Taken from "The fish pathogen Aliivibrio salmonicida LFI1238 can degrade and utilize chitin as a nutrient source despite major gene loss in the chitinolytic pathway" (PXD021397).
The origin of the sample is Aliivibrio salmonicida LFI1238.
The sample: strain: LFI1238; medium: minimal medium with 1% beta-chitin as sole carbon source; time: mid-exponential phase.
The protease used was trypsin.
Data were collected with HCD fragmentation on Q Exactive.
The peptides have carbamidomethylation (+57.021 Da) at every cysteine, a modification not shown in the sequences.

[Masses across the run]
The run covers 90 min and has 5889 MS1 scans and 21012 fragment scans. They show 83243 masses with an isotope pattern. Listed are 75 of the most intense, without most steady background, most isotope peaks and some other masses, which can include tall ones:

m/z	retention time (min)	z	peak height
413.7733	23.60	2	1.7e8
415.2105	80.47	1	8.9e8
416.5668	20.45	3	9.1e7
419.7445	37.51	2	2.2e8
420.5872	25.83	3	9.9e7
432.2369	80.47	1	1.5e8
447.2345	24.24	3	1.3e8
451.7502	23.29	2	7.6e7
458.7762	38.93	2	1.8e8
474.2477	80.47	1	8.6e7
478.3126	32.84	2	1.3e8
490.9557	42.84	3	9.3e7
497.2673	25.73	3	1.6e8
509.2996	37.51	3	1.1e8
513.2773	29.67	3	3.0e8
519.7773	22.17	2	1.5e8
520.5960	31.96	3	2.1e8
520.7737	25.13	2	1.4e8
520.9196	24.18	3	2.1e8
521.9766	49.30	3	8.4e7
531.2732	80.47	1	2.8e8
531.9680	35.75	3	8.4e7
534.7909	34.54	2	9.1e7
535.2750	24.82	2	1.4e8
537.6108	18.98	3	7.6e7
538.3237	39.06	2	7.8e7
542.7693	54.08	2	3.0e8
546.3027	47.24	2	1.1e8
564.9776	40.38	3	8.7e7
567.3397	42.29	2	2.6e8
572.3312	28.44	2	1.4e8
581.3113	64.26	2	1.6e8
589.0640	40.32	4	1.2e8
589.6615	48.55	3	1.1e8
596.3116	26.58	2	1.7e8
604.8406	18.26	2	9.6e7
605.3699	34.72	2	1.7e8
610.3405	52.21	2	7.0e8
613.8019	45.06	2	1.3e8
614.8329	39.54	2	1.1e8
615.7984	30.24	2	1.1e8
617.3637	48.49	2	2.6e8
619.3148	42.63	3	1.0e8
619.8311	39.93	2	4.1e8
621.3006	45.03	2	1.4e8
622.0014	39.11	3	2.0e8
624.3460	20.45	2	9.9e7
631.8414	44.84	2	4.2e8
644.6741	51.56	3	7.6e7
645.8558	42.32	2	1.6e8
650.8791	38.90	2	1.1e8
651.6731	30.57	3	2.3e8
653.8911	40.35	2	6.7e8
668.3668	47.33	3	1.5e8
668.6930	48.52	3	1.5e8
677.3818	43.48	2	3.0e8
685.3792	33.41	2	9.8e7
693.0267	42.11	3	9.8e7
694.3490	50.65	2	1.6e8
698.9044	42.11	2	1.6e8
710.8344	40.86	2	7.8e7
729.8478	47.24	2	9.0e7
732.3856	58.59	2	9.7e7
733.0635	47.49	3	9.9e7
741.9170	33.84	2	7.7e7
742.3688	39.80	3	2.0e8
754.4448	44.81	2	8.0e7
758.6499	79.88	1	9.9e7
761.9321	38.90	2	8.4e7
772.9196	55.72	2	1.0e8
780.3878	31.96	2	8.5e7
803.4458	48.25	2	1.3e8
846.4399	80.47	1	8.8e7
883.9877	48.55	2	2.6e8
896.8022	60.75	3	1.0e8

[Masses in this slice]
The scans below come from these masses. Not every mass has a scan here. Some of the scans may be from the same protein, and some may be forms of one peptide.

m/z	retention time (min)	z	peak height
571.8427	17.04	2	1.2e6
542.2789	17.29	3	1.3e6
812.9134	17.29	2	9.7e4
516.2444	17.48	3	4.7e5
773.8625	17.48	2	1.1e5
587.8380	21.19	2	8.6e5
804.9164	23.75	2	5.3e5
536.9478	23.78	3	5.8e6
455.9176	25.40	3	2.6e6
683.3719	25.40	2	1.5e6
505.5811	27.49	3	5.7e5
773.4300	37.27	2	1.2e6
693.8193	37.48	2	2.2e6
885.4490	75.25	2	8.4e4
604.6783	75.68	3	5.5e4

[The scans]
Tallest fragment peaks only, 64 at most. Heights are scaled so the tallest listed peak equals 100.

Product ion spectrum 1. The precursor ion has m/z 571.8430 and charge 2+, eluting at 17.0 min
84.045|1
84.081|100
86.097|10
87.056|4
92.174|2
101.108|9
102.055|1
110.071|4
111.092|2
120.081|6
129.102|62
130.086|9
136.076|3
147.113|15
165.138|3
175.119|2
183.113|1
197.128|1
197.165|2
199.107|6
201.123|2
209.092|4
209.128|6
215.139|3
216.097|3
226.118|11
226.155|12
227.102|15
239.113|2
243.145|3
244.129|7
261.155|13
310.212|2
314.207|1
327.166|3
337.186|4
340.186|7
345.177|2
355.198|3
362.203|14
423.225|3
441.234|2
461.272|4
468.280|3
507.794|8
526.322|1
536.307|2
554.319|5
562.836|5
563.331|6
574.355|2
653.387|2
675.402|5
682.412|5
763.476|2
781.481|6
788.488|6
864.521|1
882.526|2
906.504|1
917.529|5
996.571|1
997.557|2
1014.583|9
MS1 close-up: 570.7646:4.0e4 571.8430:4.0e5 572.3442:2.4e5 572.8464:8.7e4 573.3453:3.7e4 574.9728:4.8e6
Labelled peaks: immonium E-H2O 84.045; immonium K-NH3 84.081; immonium L/I 86.097; immonium N 87.056; a1+ 101.108; immonium E 102.055; y1-H2O+ 129.102; y1-NH3+ 130.086; y1+ 147.113; b2-NH3+ 209.128; b2+ 226.155; y2-H2O+ 243.145; y2-NH3+ 244.129; y2+ 261.155; int(TLV) 314.207; b3-H2O+ 337.186; int(PEI) 340.186; y3-NH3+ 345.177; b3+ 355.198; y3+ 362.203; int(PEIT) 441.234; y4+ 461.272; b4+ 468.280; y9++ 507.794; int(PEITL) 554.319; p-H2O++ 562.836; p-NH3++ 563.331; y5+ 574.355; int(PEITLV) 653.387; y6+ 675.402; b6+ 682.412; b7-H2O+ 763.476; b7+ 781.481; y7+ 788.488; b8-H2O+ 864.521; b8+ 882.526; y8+ 917.529; b9+ 996.571; y9-NH3+ 997.557; y9+ 1014.583
Best candidate: KPEITLVTNK (confidence 0.99)
Source protein: Cell division protein FtsZ (ftsZ, B6ELH1)

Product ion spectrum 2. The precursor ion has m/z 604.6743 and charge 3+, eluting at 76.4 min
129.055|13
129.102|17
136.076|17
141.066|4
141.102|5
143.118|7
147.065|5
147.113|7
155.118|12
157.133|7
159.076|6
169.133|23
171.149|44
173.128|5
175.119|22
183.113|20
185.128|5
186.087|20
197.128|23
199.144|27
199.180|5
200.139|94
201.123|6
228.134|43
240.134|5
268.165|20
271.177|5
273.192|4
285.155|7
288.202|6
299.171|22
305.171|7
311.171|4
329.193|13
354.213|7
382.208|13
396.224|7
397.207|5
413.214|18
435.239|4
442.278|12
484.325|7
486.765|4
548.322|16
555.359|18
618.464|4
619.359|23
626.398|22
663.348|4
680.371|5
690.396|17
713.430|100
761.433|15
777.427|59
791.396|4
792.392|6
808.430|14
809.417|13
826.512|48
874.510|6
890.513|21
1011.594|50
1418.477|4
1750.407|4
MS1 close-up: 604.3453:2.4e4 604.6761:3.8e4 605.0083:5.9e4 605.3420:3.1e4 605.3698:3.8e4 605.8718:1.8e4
Labelled peaks: none
Best candidate: unidentified
A peptide near this m/z would explain some peaks: NIANPVAQILSAALM(+15.99)LR, charge 3, m/z 604.35; its peaks: y1+ 175.119; b2+ 228.134; y2+ 288.202; b3+ 299.171; b4+ 413.214; y3+ 435.239; y4+ 548.322; y5+ 619.359; b7+ 680.371; y6+ 690.396; y7+ 777.427; b8+ 808.430; y8+ 890.513

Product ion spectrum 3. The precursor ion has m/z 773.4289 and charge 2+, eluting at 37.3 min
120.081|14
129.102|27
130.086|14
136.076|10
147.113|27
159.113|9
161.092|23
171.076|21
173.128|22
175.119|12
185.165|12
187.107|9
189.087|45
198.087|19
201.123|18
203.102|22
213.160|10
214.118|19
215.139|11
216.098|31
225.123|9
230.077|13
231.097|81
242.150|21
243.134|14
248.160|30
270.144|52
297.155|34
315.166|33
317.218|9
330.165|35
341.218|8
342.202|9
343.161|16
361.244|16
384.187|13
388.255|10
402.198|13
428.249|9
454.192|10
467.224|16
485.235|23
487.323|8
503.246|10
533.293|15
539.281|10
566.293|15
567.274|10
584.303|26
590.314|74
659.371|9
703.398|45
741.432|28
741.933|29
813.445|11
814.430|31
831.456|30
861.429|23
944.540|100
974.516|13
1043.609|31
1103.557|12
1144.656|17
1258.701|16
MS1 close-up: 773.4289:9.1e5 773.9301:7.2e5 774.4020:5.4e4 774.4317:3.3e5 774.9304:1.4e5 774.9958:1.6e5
Labelled peaks: y1-H2O+ 129.102; y1-NH3+ 130.086; y1+ 147.113; int(SV-CO) 159.113; a2+ 161.092; b2-H2O+ 171.076; int(TV-CO) 173.128; int(VI-CO) 185.165; int(SV) 187.107; b2+ 189.087; int(NT-H2O) 198.087; int(TV) 201.123; int(VI) 213.160; int(VN) 214.118; int(IT) 215.139; int(NT) 216.098; int(GGD) 230.077; int(IQ) 242.150; y2+ 248.160; b3-H2O+ 270.144; int(VNT-H2O) 297.155; int(VNT) 315.166; int(DIT) 330.165; int(VIQ) 341.218; int(IGGD) 343.161; y3+ 361.244; b4-H2O+ 384.187; b4+ 402.198; int(NTVI) 428.249; b5-H2O+ 485.235; b5+ 503.246; y5+ 533.293; b6-H2O+ 584.303; y6+ 590.314; y7+ 703.398; y8-H2O+ 813.445; y8-NH3+ 814.430; y8+ 831.456; y9+ 944.540; y10+ 1043.609; y11+ 1144.656; y12+ 1258.701
Best candidate: TSVNTVIQIGGDITK (confidence 0.99)
Source protein: Cell division protein FtsZ (ftsZ, B6ELH1)

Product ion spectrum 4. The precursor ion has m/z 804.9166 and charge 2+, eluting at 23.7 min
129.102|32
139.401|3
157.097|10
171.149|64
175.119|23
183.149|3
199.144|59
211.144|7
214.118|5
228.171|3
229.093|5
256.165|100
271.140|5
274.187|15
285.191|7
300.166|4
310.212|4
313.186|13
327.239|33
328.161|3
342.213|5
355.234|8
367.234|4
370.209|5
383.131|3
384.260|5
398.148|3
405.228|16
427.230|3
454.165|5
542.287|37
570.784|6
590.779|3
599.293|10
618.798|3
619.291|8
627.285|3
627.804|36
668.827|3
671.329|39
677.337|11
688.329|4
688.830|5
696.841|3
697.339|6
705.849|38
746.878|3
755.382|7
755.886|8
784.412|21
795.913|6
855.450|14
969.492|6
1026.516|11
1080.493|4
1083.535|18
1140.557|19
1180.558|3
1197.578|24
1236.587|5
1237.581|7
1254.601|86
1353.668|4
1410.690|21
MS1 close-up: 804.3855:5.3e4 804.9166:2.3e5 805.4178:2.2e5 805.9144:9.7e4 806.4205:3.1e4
Labelled peaks: int(VG-CO) 129.102; int(VG) 157.097; a2+ 171.149; y1+ 175.119; b2+ 199.144; int(GVG) 214.118; a3+ 228.171; int(GGN) 229.093; b3+ 256.165; int(GVGG) 271.140; y2+ 274.187; int(VGVG) 313.186; a4+ 327.239; b4+ 355.234; int(EHM) 398.148; y3+ 405.228; y4+ 542.287; y11++ 570.784; y12-NH3++ 590.779; y12++ 599.293; y13-H2O++ 618.798; y13-NH3++ 619.291; y13++ 627.804; y14-NH3++ 668.827; y5+ 671.329; y14++ 677.337; y15-H2O++ 696.841; y15-NH3++ 697.339; y15++ 705.849; y16++ 755.382; y16++ iso1 755.886; y6+ 784.412; p-H2O++ 795.913; y7+ 855.450; y8+ 969.492; y9+ 1026.516; y10+ 1083.535; y11+ 1140.557; y12-NH3+ 1180.558; y12+ 1197.578; y13-H2O+ 1236.587; y13-NH3+ 1237.581; y13+ 1254.601; y14+ 1353.668; y15+ 1410.690
Best candidate: VVGVGGGGGNAIEHMVR (confidence 0.99)
Source protein: Cell division protein FtsZ (ftsZ, B6ELH1)

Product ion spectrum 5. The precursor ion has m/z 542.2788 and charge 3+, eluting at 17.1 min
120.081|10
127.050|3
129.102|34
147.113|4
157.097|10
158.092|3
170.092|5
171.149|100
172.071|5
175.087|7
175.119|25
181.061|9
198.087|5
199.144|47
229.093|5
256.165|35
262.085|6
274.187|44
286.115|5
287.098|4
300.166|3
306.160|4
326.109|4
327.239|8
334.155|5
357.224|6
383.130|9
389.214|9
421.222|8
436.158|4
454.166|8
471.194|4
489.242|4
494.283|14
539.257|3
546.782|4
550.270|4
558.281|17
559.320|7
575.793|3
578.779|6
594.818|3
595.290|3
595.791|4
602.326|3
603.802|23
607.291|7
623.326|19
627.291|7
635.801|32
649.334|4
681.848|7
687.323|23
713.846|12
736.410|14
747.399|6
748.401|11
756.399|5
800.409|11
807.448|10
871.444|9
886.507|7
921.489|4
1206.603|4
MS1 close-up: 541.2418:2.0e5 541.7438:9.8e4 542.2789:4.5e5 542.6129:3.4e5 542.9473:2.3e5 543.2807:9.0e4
Relative to scan 4, the neutral mass is about 16.00 Da heavier. Recurring here: that scan's b2+, b3+, y1+ and y2+. Moved by the same mass: scan 4's y3+ to 421.222, y4+ to 558.281, y5+ to 687.323, y6+ to 800.409, y7+ to 871.444.
Labelled peaks: int(VG-CO) 129.102; int(VG) 157.097; y1-NH3+ 158.092; a2+ 171.149; int(GN) 172.071; y1+ 175.119; b2+ 199.144; int(GGN) 229.093; b3+ 256.165; y2+ 274.187; int(GGGN) 286.115; y3-CH4SO+ 357.224; y3+ 421.222; y4-CH4SO+ 494.283; y11-CH4SO++ 546.782; y10++ 550.270; y4+ 558.281; y11++ 578.779; y13-CH4SO++ 603.802; y12++ 607.291; y5-CH4SO+ 623.326; y13-NH3++ 627.291; y13++ 635.801; y15-CH4SO++ 681.848; y5+ 687.323; y15++ 713.846; y6-CH4SO+ 736.410; y6+ 800.409; y7-CH4SO+ 807.448; y7+ 871.444; y8-CH4SO+ 921.489; y13-CH4SO+ 1206.603
Best candidate: VVGVGGGGGNAIEHM(+15.99)VR (confidence 0.99)
Source protein: Cell division protein FtsZ (ftsZ, B6ELH1)

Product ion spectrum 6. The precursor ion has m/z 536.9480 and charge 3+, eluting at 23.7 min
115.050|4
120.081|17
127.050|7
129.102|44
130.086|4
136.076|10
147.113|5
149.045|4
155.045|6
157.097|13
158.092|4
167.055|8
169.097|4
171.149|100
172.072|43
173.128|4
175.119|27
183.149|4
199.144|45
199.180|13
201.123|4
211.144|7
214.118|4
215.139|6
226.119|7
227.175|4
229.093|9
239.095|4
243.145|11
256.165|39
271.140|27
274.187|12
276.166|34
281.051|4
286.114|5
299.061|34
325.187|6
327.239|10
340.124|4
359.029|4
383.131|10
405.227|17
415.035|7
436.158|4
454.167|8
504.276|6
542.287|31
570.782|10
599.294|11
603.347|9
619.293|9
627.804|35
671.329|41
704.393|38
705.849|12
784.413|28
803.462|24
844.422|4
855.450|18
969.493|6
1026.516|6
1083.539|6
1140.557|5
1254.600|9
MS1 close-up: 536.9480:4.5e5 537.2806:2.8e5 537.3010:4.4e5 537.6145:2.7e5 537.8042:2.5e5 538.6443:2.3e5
Same neutral mass as scan 4, in a different charge state and at about the same time. Recurring here: scan 4's y9+, y10+, y11+, y11++, y12++, y13+, y13++ and y15++.
Labelled peaks: int(GG) 115.050; int(VG-CO) 129.102; int(VG) 157.097; y1-NH3+ 158.092; a2+ 171.149; int(GN) 172.072; y1+ 175.119; b2+ 199.144; int(GVG) 214.118; int(GGN) 229.093; b3+ 256.165; int(GVGG) 271.140; y2+ 274.187; int(GGGN) 286.114; y3+ 405.227; y4+ 542.287; y11++ 570.782; y12++ 599.294; y13-NH3++ 619.293; y13++ 627.804; y5+ 671.329; y15++ 705.849; y6+ 784.413; y7+ 855.450; y8+ 969.493; y9+ 1026.516; y10+ 1083.539; y11+ 1140.557; y13+ 1254.600
Best candidate: VVGVGGGGGNAIEHMVR (confidence 0.99)
Source protein: Cell division protein FtsZ (ftsZ, B6ELH1)

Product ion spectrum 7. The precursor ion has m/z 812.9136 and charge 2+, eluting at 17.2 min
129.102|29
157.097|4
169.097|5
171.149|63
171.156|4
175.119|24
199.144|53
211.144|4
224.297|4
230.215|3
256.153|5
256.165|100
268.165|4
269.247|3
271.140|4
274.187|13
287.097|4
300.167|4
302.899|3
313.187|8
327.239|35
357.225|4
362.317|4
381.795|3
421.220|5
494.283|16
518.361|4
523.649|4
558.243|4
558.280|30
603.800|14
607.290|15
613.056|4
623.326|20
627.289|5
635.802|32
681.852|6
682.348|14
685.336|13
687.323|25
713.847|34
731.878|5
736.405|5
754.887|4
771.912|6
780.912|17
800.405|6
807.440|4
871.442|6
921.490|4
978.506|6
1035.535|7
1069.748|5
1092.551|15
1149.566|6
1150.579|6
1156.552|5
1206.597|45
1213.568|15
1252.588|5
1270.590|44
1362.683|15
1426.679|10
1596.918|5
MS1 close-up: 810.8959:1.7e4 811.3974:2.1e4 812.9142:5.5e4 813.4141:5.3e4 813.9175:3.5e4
Same neutral mass as scan 5, in a different charge state and at about the same time. Shared peaks include that scan's y3+, y4+, y5+, y6+, y7+, y12++, y13++ and y15++.
Labelled peaks: int(VG-CO) 129.102; int(VG) 157.097; a2+ 171.149; y1+ 175.119; b2+ 199.144; b3+ 256.165; int(GVGG) 271.140; y2+ 274.187; int(VGVG) 313.187; y3-CH4SO+ 357.225; y3+ 421.220; y4-CH4SO+ 494.283; y4+ 558.280; y13-CH4SO++ 603.800; y12++ 607.290; y5-CH4SO+ 623.326; y13-NH3++ 627.289; y13++ 635.802; y14++ 685.336; y5+ 687.323; y15++ 713.847; y6-CH4SO+ 736.405; p-CH4SO++ 780.912; y6+ 800.405; y7-CH4SO+ 807.440; y7+ 871.442; y8-CH4SO+ 921.490; y9-CH4SO+ 978.506; y10-CH4SO+ 1035.535; y11-CH4SO+ 1092.551; y12-CH4SO+ 1149.566; y12-CH4SO+ iso1 1150.579; y11+ 1156.552; y13-CH4SO+ 1206.597; y12+ 1213.568; y13-H2O+ 1252.588; y13+ 1270.590; y15-CH4SO+ 1362.683; y15+ 1426.679
Best candidate: VVGVGGGGGNAIEHM(+15.99)VR (confidence 0.99)
Source protein: Cell division protein FtsZ (ftsZ, B6ELH1)

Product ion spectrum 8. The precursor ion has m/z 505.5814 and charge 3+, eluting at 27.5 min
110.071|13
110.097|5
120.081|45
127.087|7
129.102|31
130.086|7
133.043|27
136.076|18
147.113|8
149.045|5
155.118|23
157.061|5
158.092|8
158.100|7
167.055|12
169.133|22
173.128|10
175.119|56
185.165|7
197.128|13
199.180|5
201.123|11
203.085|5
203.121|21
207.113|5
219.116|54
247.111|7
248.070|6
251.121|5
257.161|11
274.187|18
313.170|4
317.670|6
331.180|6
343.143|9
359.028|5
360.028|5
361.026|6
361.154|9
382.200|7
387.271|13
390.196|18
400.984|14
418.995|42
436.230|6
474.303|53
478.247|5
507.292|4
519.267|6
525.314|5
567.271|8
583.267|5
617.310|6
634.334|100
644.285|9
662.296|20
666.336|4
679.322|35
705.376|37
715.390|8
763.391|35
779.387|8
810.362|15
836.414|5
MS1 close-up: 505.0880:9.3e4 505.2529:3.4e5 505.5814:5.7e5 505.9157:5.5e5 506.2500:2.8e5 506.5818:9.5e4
Labelled peaks: immonium F 120.081; immonium C(cam) 133.043; y1-NH3+ 158.092; int(SL-CO) 173.128; y1+ 175.119; int(SL) 201.123; int(AM) 203.085; int(CS) 248.070; y2-NH3+ 257.161; y2+ 274.187; b3-H2O+ 313.170; y5++ 317.670; b3+ 331.180; int(CSL-H2O) 343.143; int(CSL) 361.154; y3+ 387.271; y4+ 474.303; b4+ 478.247; y5-NH3+ 617.310; y5+ 634.334; b6-NH3+ 662.296; b6+ 679.322; y6+ 705.376; b7+ 810.362; y7+ 836.414
Best candidate: KAMFSNMACSLVR (confidence 0.99)
Source protein: Large ribosomal subunit protein bL17 (rplQ, B6EPV0)
Likely interfering peptide: M(+15.99)VPVMFNR, charge 2, m/z 505.25; its peaks: b2+ 247.111; y3+ 436.230; y4+ 567.271; y5+ 666.336; y6+ 763.391

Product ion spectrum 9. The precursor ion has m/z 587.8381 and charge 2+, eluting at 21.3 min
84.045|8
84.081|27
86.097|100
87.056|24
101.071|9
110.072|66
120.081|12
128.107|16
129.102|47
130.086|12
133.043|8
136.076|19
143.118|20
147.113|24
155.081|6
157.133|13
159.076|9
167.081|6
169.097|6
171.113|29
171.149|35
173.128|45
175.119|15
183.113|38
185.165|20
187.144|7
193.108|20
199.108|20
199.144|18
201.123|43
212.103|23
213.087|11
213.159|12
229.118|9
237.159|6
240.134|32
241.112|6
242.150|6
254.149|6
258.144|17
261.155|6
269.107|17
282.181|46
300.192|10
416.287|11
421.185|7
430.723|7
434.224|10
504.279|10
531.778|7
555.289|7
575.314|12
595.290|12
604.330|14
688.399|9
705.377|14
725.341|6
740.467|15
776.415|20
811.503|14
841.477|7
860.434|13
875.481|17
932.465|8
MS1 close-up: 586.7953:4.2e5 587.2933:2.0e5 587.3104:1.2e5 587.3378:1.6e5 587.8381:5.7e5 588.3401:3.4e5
Labelled peaks: immonium E-H2O 84.045; immonium K-NH3 84.081; immonium L/I 86.097; y1-H2O+ 129.102; y1-NH3+ 130.086; y1+ 147.113; a2+ 173.128; b2-H2O+ 183.113; b2+ 201.123; y2-H2O+ 258.144; b3-H2O+ 282.181; b3+ 300.192; y4+ 434.224; y6+ 604.330; y7+ 705.377; y8+ 776.415; y9+ 875.481
Best candidate: VTVVATGIGTEK (confidence 0.99)
Source protein: Cell division protein FtsZ (ftsZ, B6ELH1)

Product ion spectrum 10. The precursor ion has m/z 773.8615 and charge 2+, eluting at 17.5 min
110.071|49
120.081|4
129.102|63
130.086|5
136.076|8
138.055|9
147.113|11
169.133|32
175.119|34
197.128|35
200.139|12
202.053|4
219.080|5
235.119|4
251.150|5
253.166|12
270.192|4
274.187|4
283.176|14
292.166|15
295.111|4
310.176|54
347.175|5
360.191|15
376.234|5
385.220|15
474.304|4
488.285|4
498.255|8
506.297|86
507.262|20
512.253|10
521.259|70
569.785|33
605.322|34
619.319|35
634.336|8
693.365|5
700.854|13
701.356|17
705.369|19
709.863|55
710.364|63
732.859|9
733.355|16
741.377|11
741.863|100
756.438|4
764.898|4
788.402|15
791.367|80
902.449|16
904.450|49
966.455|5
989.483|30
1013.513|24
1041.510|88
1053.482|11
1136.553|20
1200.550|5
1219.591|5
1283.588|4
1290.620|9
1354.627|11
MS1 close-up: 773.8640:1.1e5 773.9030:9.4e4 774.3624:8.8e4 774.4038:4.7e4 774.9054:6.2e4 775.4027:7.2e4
Against scan 8, this peptide measures about 31.99 Da heavier. Shared peaks include scan 8's y1+, y2+, y4+, y5+ and y6+.
Labelled peaks: immonium F 120.081; y1+ 175.119; b2+ 200.139; y2+ 274.187; b3-CH4SO+ 283.176; b3+ 347.175; y4+ 474.304; y5+ 634.336; y6+ 705.369; p-CH4SO++ 741.863; y8-CH4SO+ 902.449; y8+ 966.455; y9-CH4SO+ 989.483; y9+ 1053.482; y10-CH4SO+ 1136.553; y10+ 1200.550; y11-CH4SO+ 1283.588; y12-CH4SO+ 1354.627
Best candidate: KAM(+15.99)FSNM(+15.99)ACSLVR (confidence 0.90)
Source protein: Large ribosomal subunit protein bL17 (rplQ, B6EPV0)
Likely interfering peptide: LRDQYDIHPVYK, charge 2, m/z 773.90; its peaks: y1+ 147.113; b2+ 270.192; y2+ 310.176; b3+ 385.220; y4+ 506.297; y6+ 756.438; b6+ 791.367; b7+ 904.450; b8+ 1041.510

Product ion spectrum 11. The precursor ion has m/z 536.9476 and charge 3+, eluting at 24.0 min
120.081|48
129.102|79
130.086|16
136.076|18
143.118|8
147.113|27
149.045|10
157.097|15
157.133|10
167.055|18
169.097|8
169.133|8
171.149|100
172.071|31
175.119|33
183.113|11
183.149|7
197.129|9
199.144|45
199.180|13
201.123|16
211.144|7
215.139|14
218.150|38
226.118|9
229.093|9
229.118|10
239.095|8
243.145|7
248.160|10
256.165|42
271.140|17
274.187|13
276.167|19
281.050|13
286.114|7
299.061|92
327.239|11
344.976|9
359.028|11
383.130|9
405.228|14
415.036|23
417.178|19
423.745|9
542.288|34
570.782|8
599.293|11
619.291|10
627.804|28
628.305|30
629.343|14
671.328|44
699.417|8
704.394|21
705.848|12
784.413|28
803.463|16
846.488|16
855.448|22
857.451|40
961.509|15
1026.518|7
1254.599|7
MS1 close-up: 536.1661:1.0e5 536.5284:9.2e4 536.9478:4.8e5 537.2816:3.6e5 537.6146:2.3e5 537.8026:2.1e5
Same precursor as scan 6 and at about the same time. Shared peaks include scan 6's y6+, y7+, y9+, y11++, y12++, y13+, y13++ and y15++.
Labelled peaks: a2+ 171.149; int(GGG) 172.071; y1+ 175.119; b2+ 199.144; int(GGN) 229.093; b3+ 256.165; int(GVGG) 271.140; y2+ 274.187; int(GGGN) 286.114; y3+ 405.228; y4+ 542.288; y11++ 570.782; y12++ 599.293; y13-NH3++ 619.291; y13++ 627.804; y13++ iso1 628.305; y5+ 671.328; y15++ 705.848; y6+ 784.413; y7+ 855.448; y9+ 1026.518; y13+ 1254.599
Best candidate: VVGVGGGGGNAIEHMVR (confidence 0.99)
Source protein: Cell division protein FtsZ (ftsZ, B6ELH1)

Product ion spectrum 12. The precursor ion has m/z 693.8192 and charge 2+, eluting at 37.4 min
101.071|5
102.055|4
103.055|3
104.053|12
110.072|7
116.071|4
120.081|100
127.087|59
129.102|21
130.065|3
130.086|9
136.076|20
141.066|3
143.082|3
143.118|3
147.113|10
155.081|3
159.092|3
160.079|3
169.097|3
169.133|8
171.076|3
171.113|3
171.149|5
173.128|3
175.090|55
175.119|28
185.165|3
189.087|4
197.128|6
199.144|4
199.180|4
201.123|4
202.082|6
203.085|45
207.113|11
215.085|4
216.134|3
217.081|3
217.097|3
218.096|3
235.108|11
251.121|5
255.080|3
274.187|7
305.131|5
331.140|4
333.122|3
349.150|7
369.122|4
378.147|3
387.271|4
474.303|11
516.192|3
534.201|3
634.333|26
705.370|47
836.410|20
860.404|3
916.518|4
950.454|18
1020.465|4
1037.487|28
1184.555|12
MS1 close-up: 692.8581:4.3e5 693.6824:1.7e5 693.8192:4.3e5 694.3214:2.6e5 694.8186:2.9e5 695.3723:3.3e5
Compared with scan 8, the neutral mass is about 128.10 Da lighter. The peaks in common include scan 8's y1+, y2+, y3+, y4+, y5+, y6+ and y7+. Shifted by that mass: that scan's b3+ to 203.085 (b2+ here).
Labelled peaks: immonium M 104.053; immonium F 120.081; int(SL-CO) 173.128; a2+ 175.090; y1+ 175.119; int(SL) 201.123; int(SN) 202.082; b2+ 203.085; int(FS-CO) 207.113; int(FS-H2O) 217.097; int(FS) 235.108; y2+ 274.187; int(FSN-H2O) 331.140; int(SNM) 333.122; int(FSN) 349.150; y3+ 387.271; y4+ 474.303; b5-NH3+ 534.201; y5+ 634.333; y6+ 705.370; y7+ 836.410; y8+ 950.454; y9-NH3+ 1020.465; y9+ 1037.487; y10+ 1184.555
Best candidate: AMFSNMACSLVR (confidence 0.99)
Source protein: Large ribosomal subunit protein bL17 (rplQ, B6EPV0)

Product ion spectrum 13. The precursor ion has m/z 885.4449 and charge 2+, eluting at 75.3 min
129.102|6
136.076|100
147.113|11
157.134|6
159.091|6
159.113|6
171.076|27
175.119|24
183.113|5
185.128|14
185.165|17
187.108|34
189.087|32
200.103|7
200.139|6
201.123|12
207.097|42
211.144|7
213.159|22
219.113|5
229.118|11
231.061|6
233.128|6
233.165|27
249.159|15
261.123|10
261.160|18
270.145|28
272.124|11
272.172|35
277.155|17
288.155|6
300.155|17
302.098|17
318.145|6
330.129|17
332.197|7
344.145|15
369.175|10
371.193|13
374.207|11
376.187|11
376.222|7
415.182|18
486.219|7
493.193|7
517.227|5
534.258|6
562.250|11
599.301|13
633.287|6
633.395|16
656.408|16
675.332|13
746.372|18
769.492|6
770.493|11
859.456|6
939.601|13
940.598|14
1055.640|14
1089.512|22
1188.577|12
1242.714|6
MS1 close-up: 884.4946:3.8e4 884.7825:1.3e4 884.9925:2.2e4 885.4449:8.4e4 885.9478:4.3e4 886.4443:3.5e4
Labelled peaks: none
Best candidate: no peptide assigned

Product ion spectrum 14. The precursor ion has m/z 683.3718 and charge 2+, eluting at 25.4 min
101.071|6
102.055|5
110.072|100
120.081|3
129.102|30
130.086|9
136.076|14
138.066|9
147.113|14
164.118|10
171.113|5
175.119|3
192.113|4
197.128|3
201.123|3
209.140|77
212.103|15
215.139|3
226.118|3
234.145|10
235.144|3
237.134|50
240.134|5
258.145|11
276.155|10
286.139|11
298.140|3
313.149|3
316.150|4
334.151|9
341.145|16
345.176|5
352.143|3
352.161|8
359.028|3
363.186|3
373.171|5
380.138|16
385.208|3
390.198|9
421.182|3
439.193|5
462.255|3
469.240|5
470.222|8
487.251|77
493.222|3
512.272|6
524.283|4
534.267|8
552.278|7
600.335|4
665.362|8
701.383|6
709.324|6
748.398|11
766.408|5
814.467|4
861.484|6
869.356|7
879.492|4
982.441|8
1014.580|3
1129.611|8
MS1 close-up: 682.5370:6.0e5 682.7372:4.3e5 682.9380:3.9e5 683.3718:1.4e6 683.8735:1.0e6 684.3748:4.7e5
Labelled peaks: immonium E 102.055; immonium H 110.072; y1-H2O+ 129.102; y1-NH3+ 130.086; y1+ 147.113; int(IT-H2O) 197.128; int(SL) 201.123; a2+ 209.140; int(PN) 212.103; int(IT) 215.139; b2+ 237.134; y2-H2O+ 258.145; y2+ 276.155; int(DSL-H2O) 298.140; int(DSL) 316.150; b3-H2O+ 334.151; int(PNE) 341.145; b3+ 352.161; y3-NH3+ 373.171; y3+ 390.198; b4-H2O+ 421.182; b4+ 439.193; y4-H2O+ 469.240; y4-NH3+ 470.222; y4+ 487.251; a5+ 524.283; b5-H2O+ 534.267; b5+ 552.278; y5+ 600.335; b6+ 665.362; y6+ 701.383; b7-H2O+ 748.398; b7+ 766.408; y7+ 814.467; b8-H2O+ 861.484; b8+ 879.492; y9+ 1014.580; y10+ 1129.611
Best candidate: HVDSLITIPNEK (confidence 0.99)
Source protein: Cell division protein FtsZ (ftsZ, B6ELH1)
Likely interfering peptide: GDIVLCGQEYGR, charge 2, m/z 683.83; its peaks: y1+ 175.119; b3+ 286.139; b4+ 385.208; y6+ 709.324; y7+ 869.356; y8+ 982.441

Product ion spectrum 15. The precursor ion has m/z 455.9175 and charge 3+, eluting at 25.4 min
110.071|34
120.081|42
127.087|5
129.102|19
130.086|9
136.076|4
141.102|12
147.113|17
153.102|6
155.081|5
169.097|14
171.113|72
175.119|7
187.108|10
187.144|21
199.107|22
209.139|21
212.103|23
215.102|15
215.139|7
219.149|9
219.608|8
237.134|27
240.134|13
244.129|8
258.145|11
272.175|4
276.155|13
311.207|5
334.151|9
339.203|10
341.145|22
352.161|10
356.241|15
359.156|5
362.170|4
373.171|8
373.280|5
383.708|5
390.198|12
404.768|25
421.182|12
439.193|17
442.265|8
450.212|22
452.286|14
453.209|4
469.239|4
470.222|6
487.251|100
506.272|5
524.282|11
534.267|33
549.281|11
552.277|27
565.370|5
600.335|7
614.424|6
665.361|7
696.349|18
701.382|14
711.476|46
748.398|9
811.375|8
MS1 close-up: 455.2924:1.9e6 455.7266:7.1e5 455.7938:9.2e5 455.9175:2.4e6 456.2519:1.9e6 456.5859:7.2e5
The same neutral mass as scan 14, in a different charge state and at about the same time. The peaks in common include that scan's b5+, b6+, y1+, y2+, y3+, y4+, y5+ and y6+.
Labelled peaks: immonium H 110.071; y1-H2O+ 129.102; y1-NH3+ 130.086; y1+ 147.113; int(VD-CO) 187.108; int(IT-CO) 187.144; a2+ 209.139; int(PN) 212.103; int(VD) 215.102; int(IT) 215.139; b2+ 237.134; y4++ 244.129; y2-H2O+ 258.145; y2+ 276.155; b3-H2O+ 334.151; int(PNE) 341.145; b3+ 352.161; y3-NH3+ 373.171; b7++ 383.708; y3+ 390.198; b4-H2O+ 421.182; b4+ 439.193; y4-H2O+ 469.239; y4-NH3+ 470.222; y4+ 487.251; a5+ 524.282; b5-H2O+ 534.267; b5+ 552.277; y5+ 600.335; b6+ 665.361; y6+ 701.382; b7-H2O+ 748.398
Best candidate: HVDSLITIPNEK (confidence 0.99)
Source protein: Cell division protein FtsZ (ftsZ, B6ELH1)

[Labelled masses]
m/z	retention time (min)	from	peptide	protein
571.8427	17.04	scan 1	KPEITLVTNK	ftsZ
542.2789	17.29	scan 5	VVGVGGGGGNAIEHM(+15.99)VR	ftsZ
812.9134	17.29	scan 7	VVGVGGGGGNAIEHM(+15.99)VR	ftsZ
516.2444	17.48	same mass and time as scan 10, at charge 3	KAM(+15.99)FSNM(+15.99)ACSLVR	rplQ
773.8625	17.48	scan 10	KAM(+15.99)FSNM(+15.99)ACSLVR	rplQ
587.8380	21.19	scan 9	VTVVATGIGTEK	ftsZ
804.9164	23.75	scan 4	VVGVGGGGGNAIEHMVR	ftsZ
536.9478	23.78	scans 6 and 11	VVGVGGGGGNAIEHMVR	ftsZ
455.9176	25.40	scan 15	HVDSLITIPNEK	ftsZ
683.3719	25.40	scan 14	HVDSLITIPNEK	ftsZ
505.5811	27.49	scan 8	KAMFSNMACSLVR	rplQ
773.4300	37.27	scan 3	TSVNTVIQIGGDITK	ftsZ
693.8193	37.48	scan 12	AMFSNMACSLVR	rplQ
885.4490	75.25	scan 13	unknown	-
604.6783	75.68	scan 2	unknown	-

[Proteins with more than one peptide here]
- Scans 1, 3, 4, 5, 6, 7, 9, 11, 14 and 15: 5 peptides of Cell division protein FtsZ (ftsZ, B6ELH1). These scans cover residues 16-32, 53-67, 157-168 and 309-330 of its 411 residues.
- Scans 8, 10 and 12: 2 peptides of Large ribosomal subunit protein bL17 (rplQ, B6EPV0). These scans cover residues 18-30 of its 126 residues.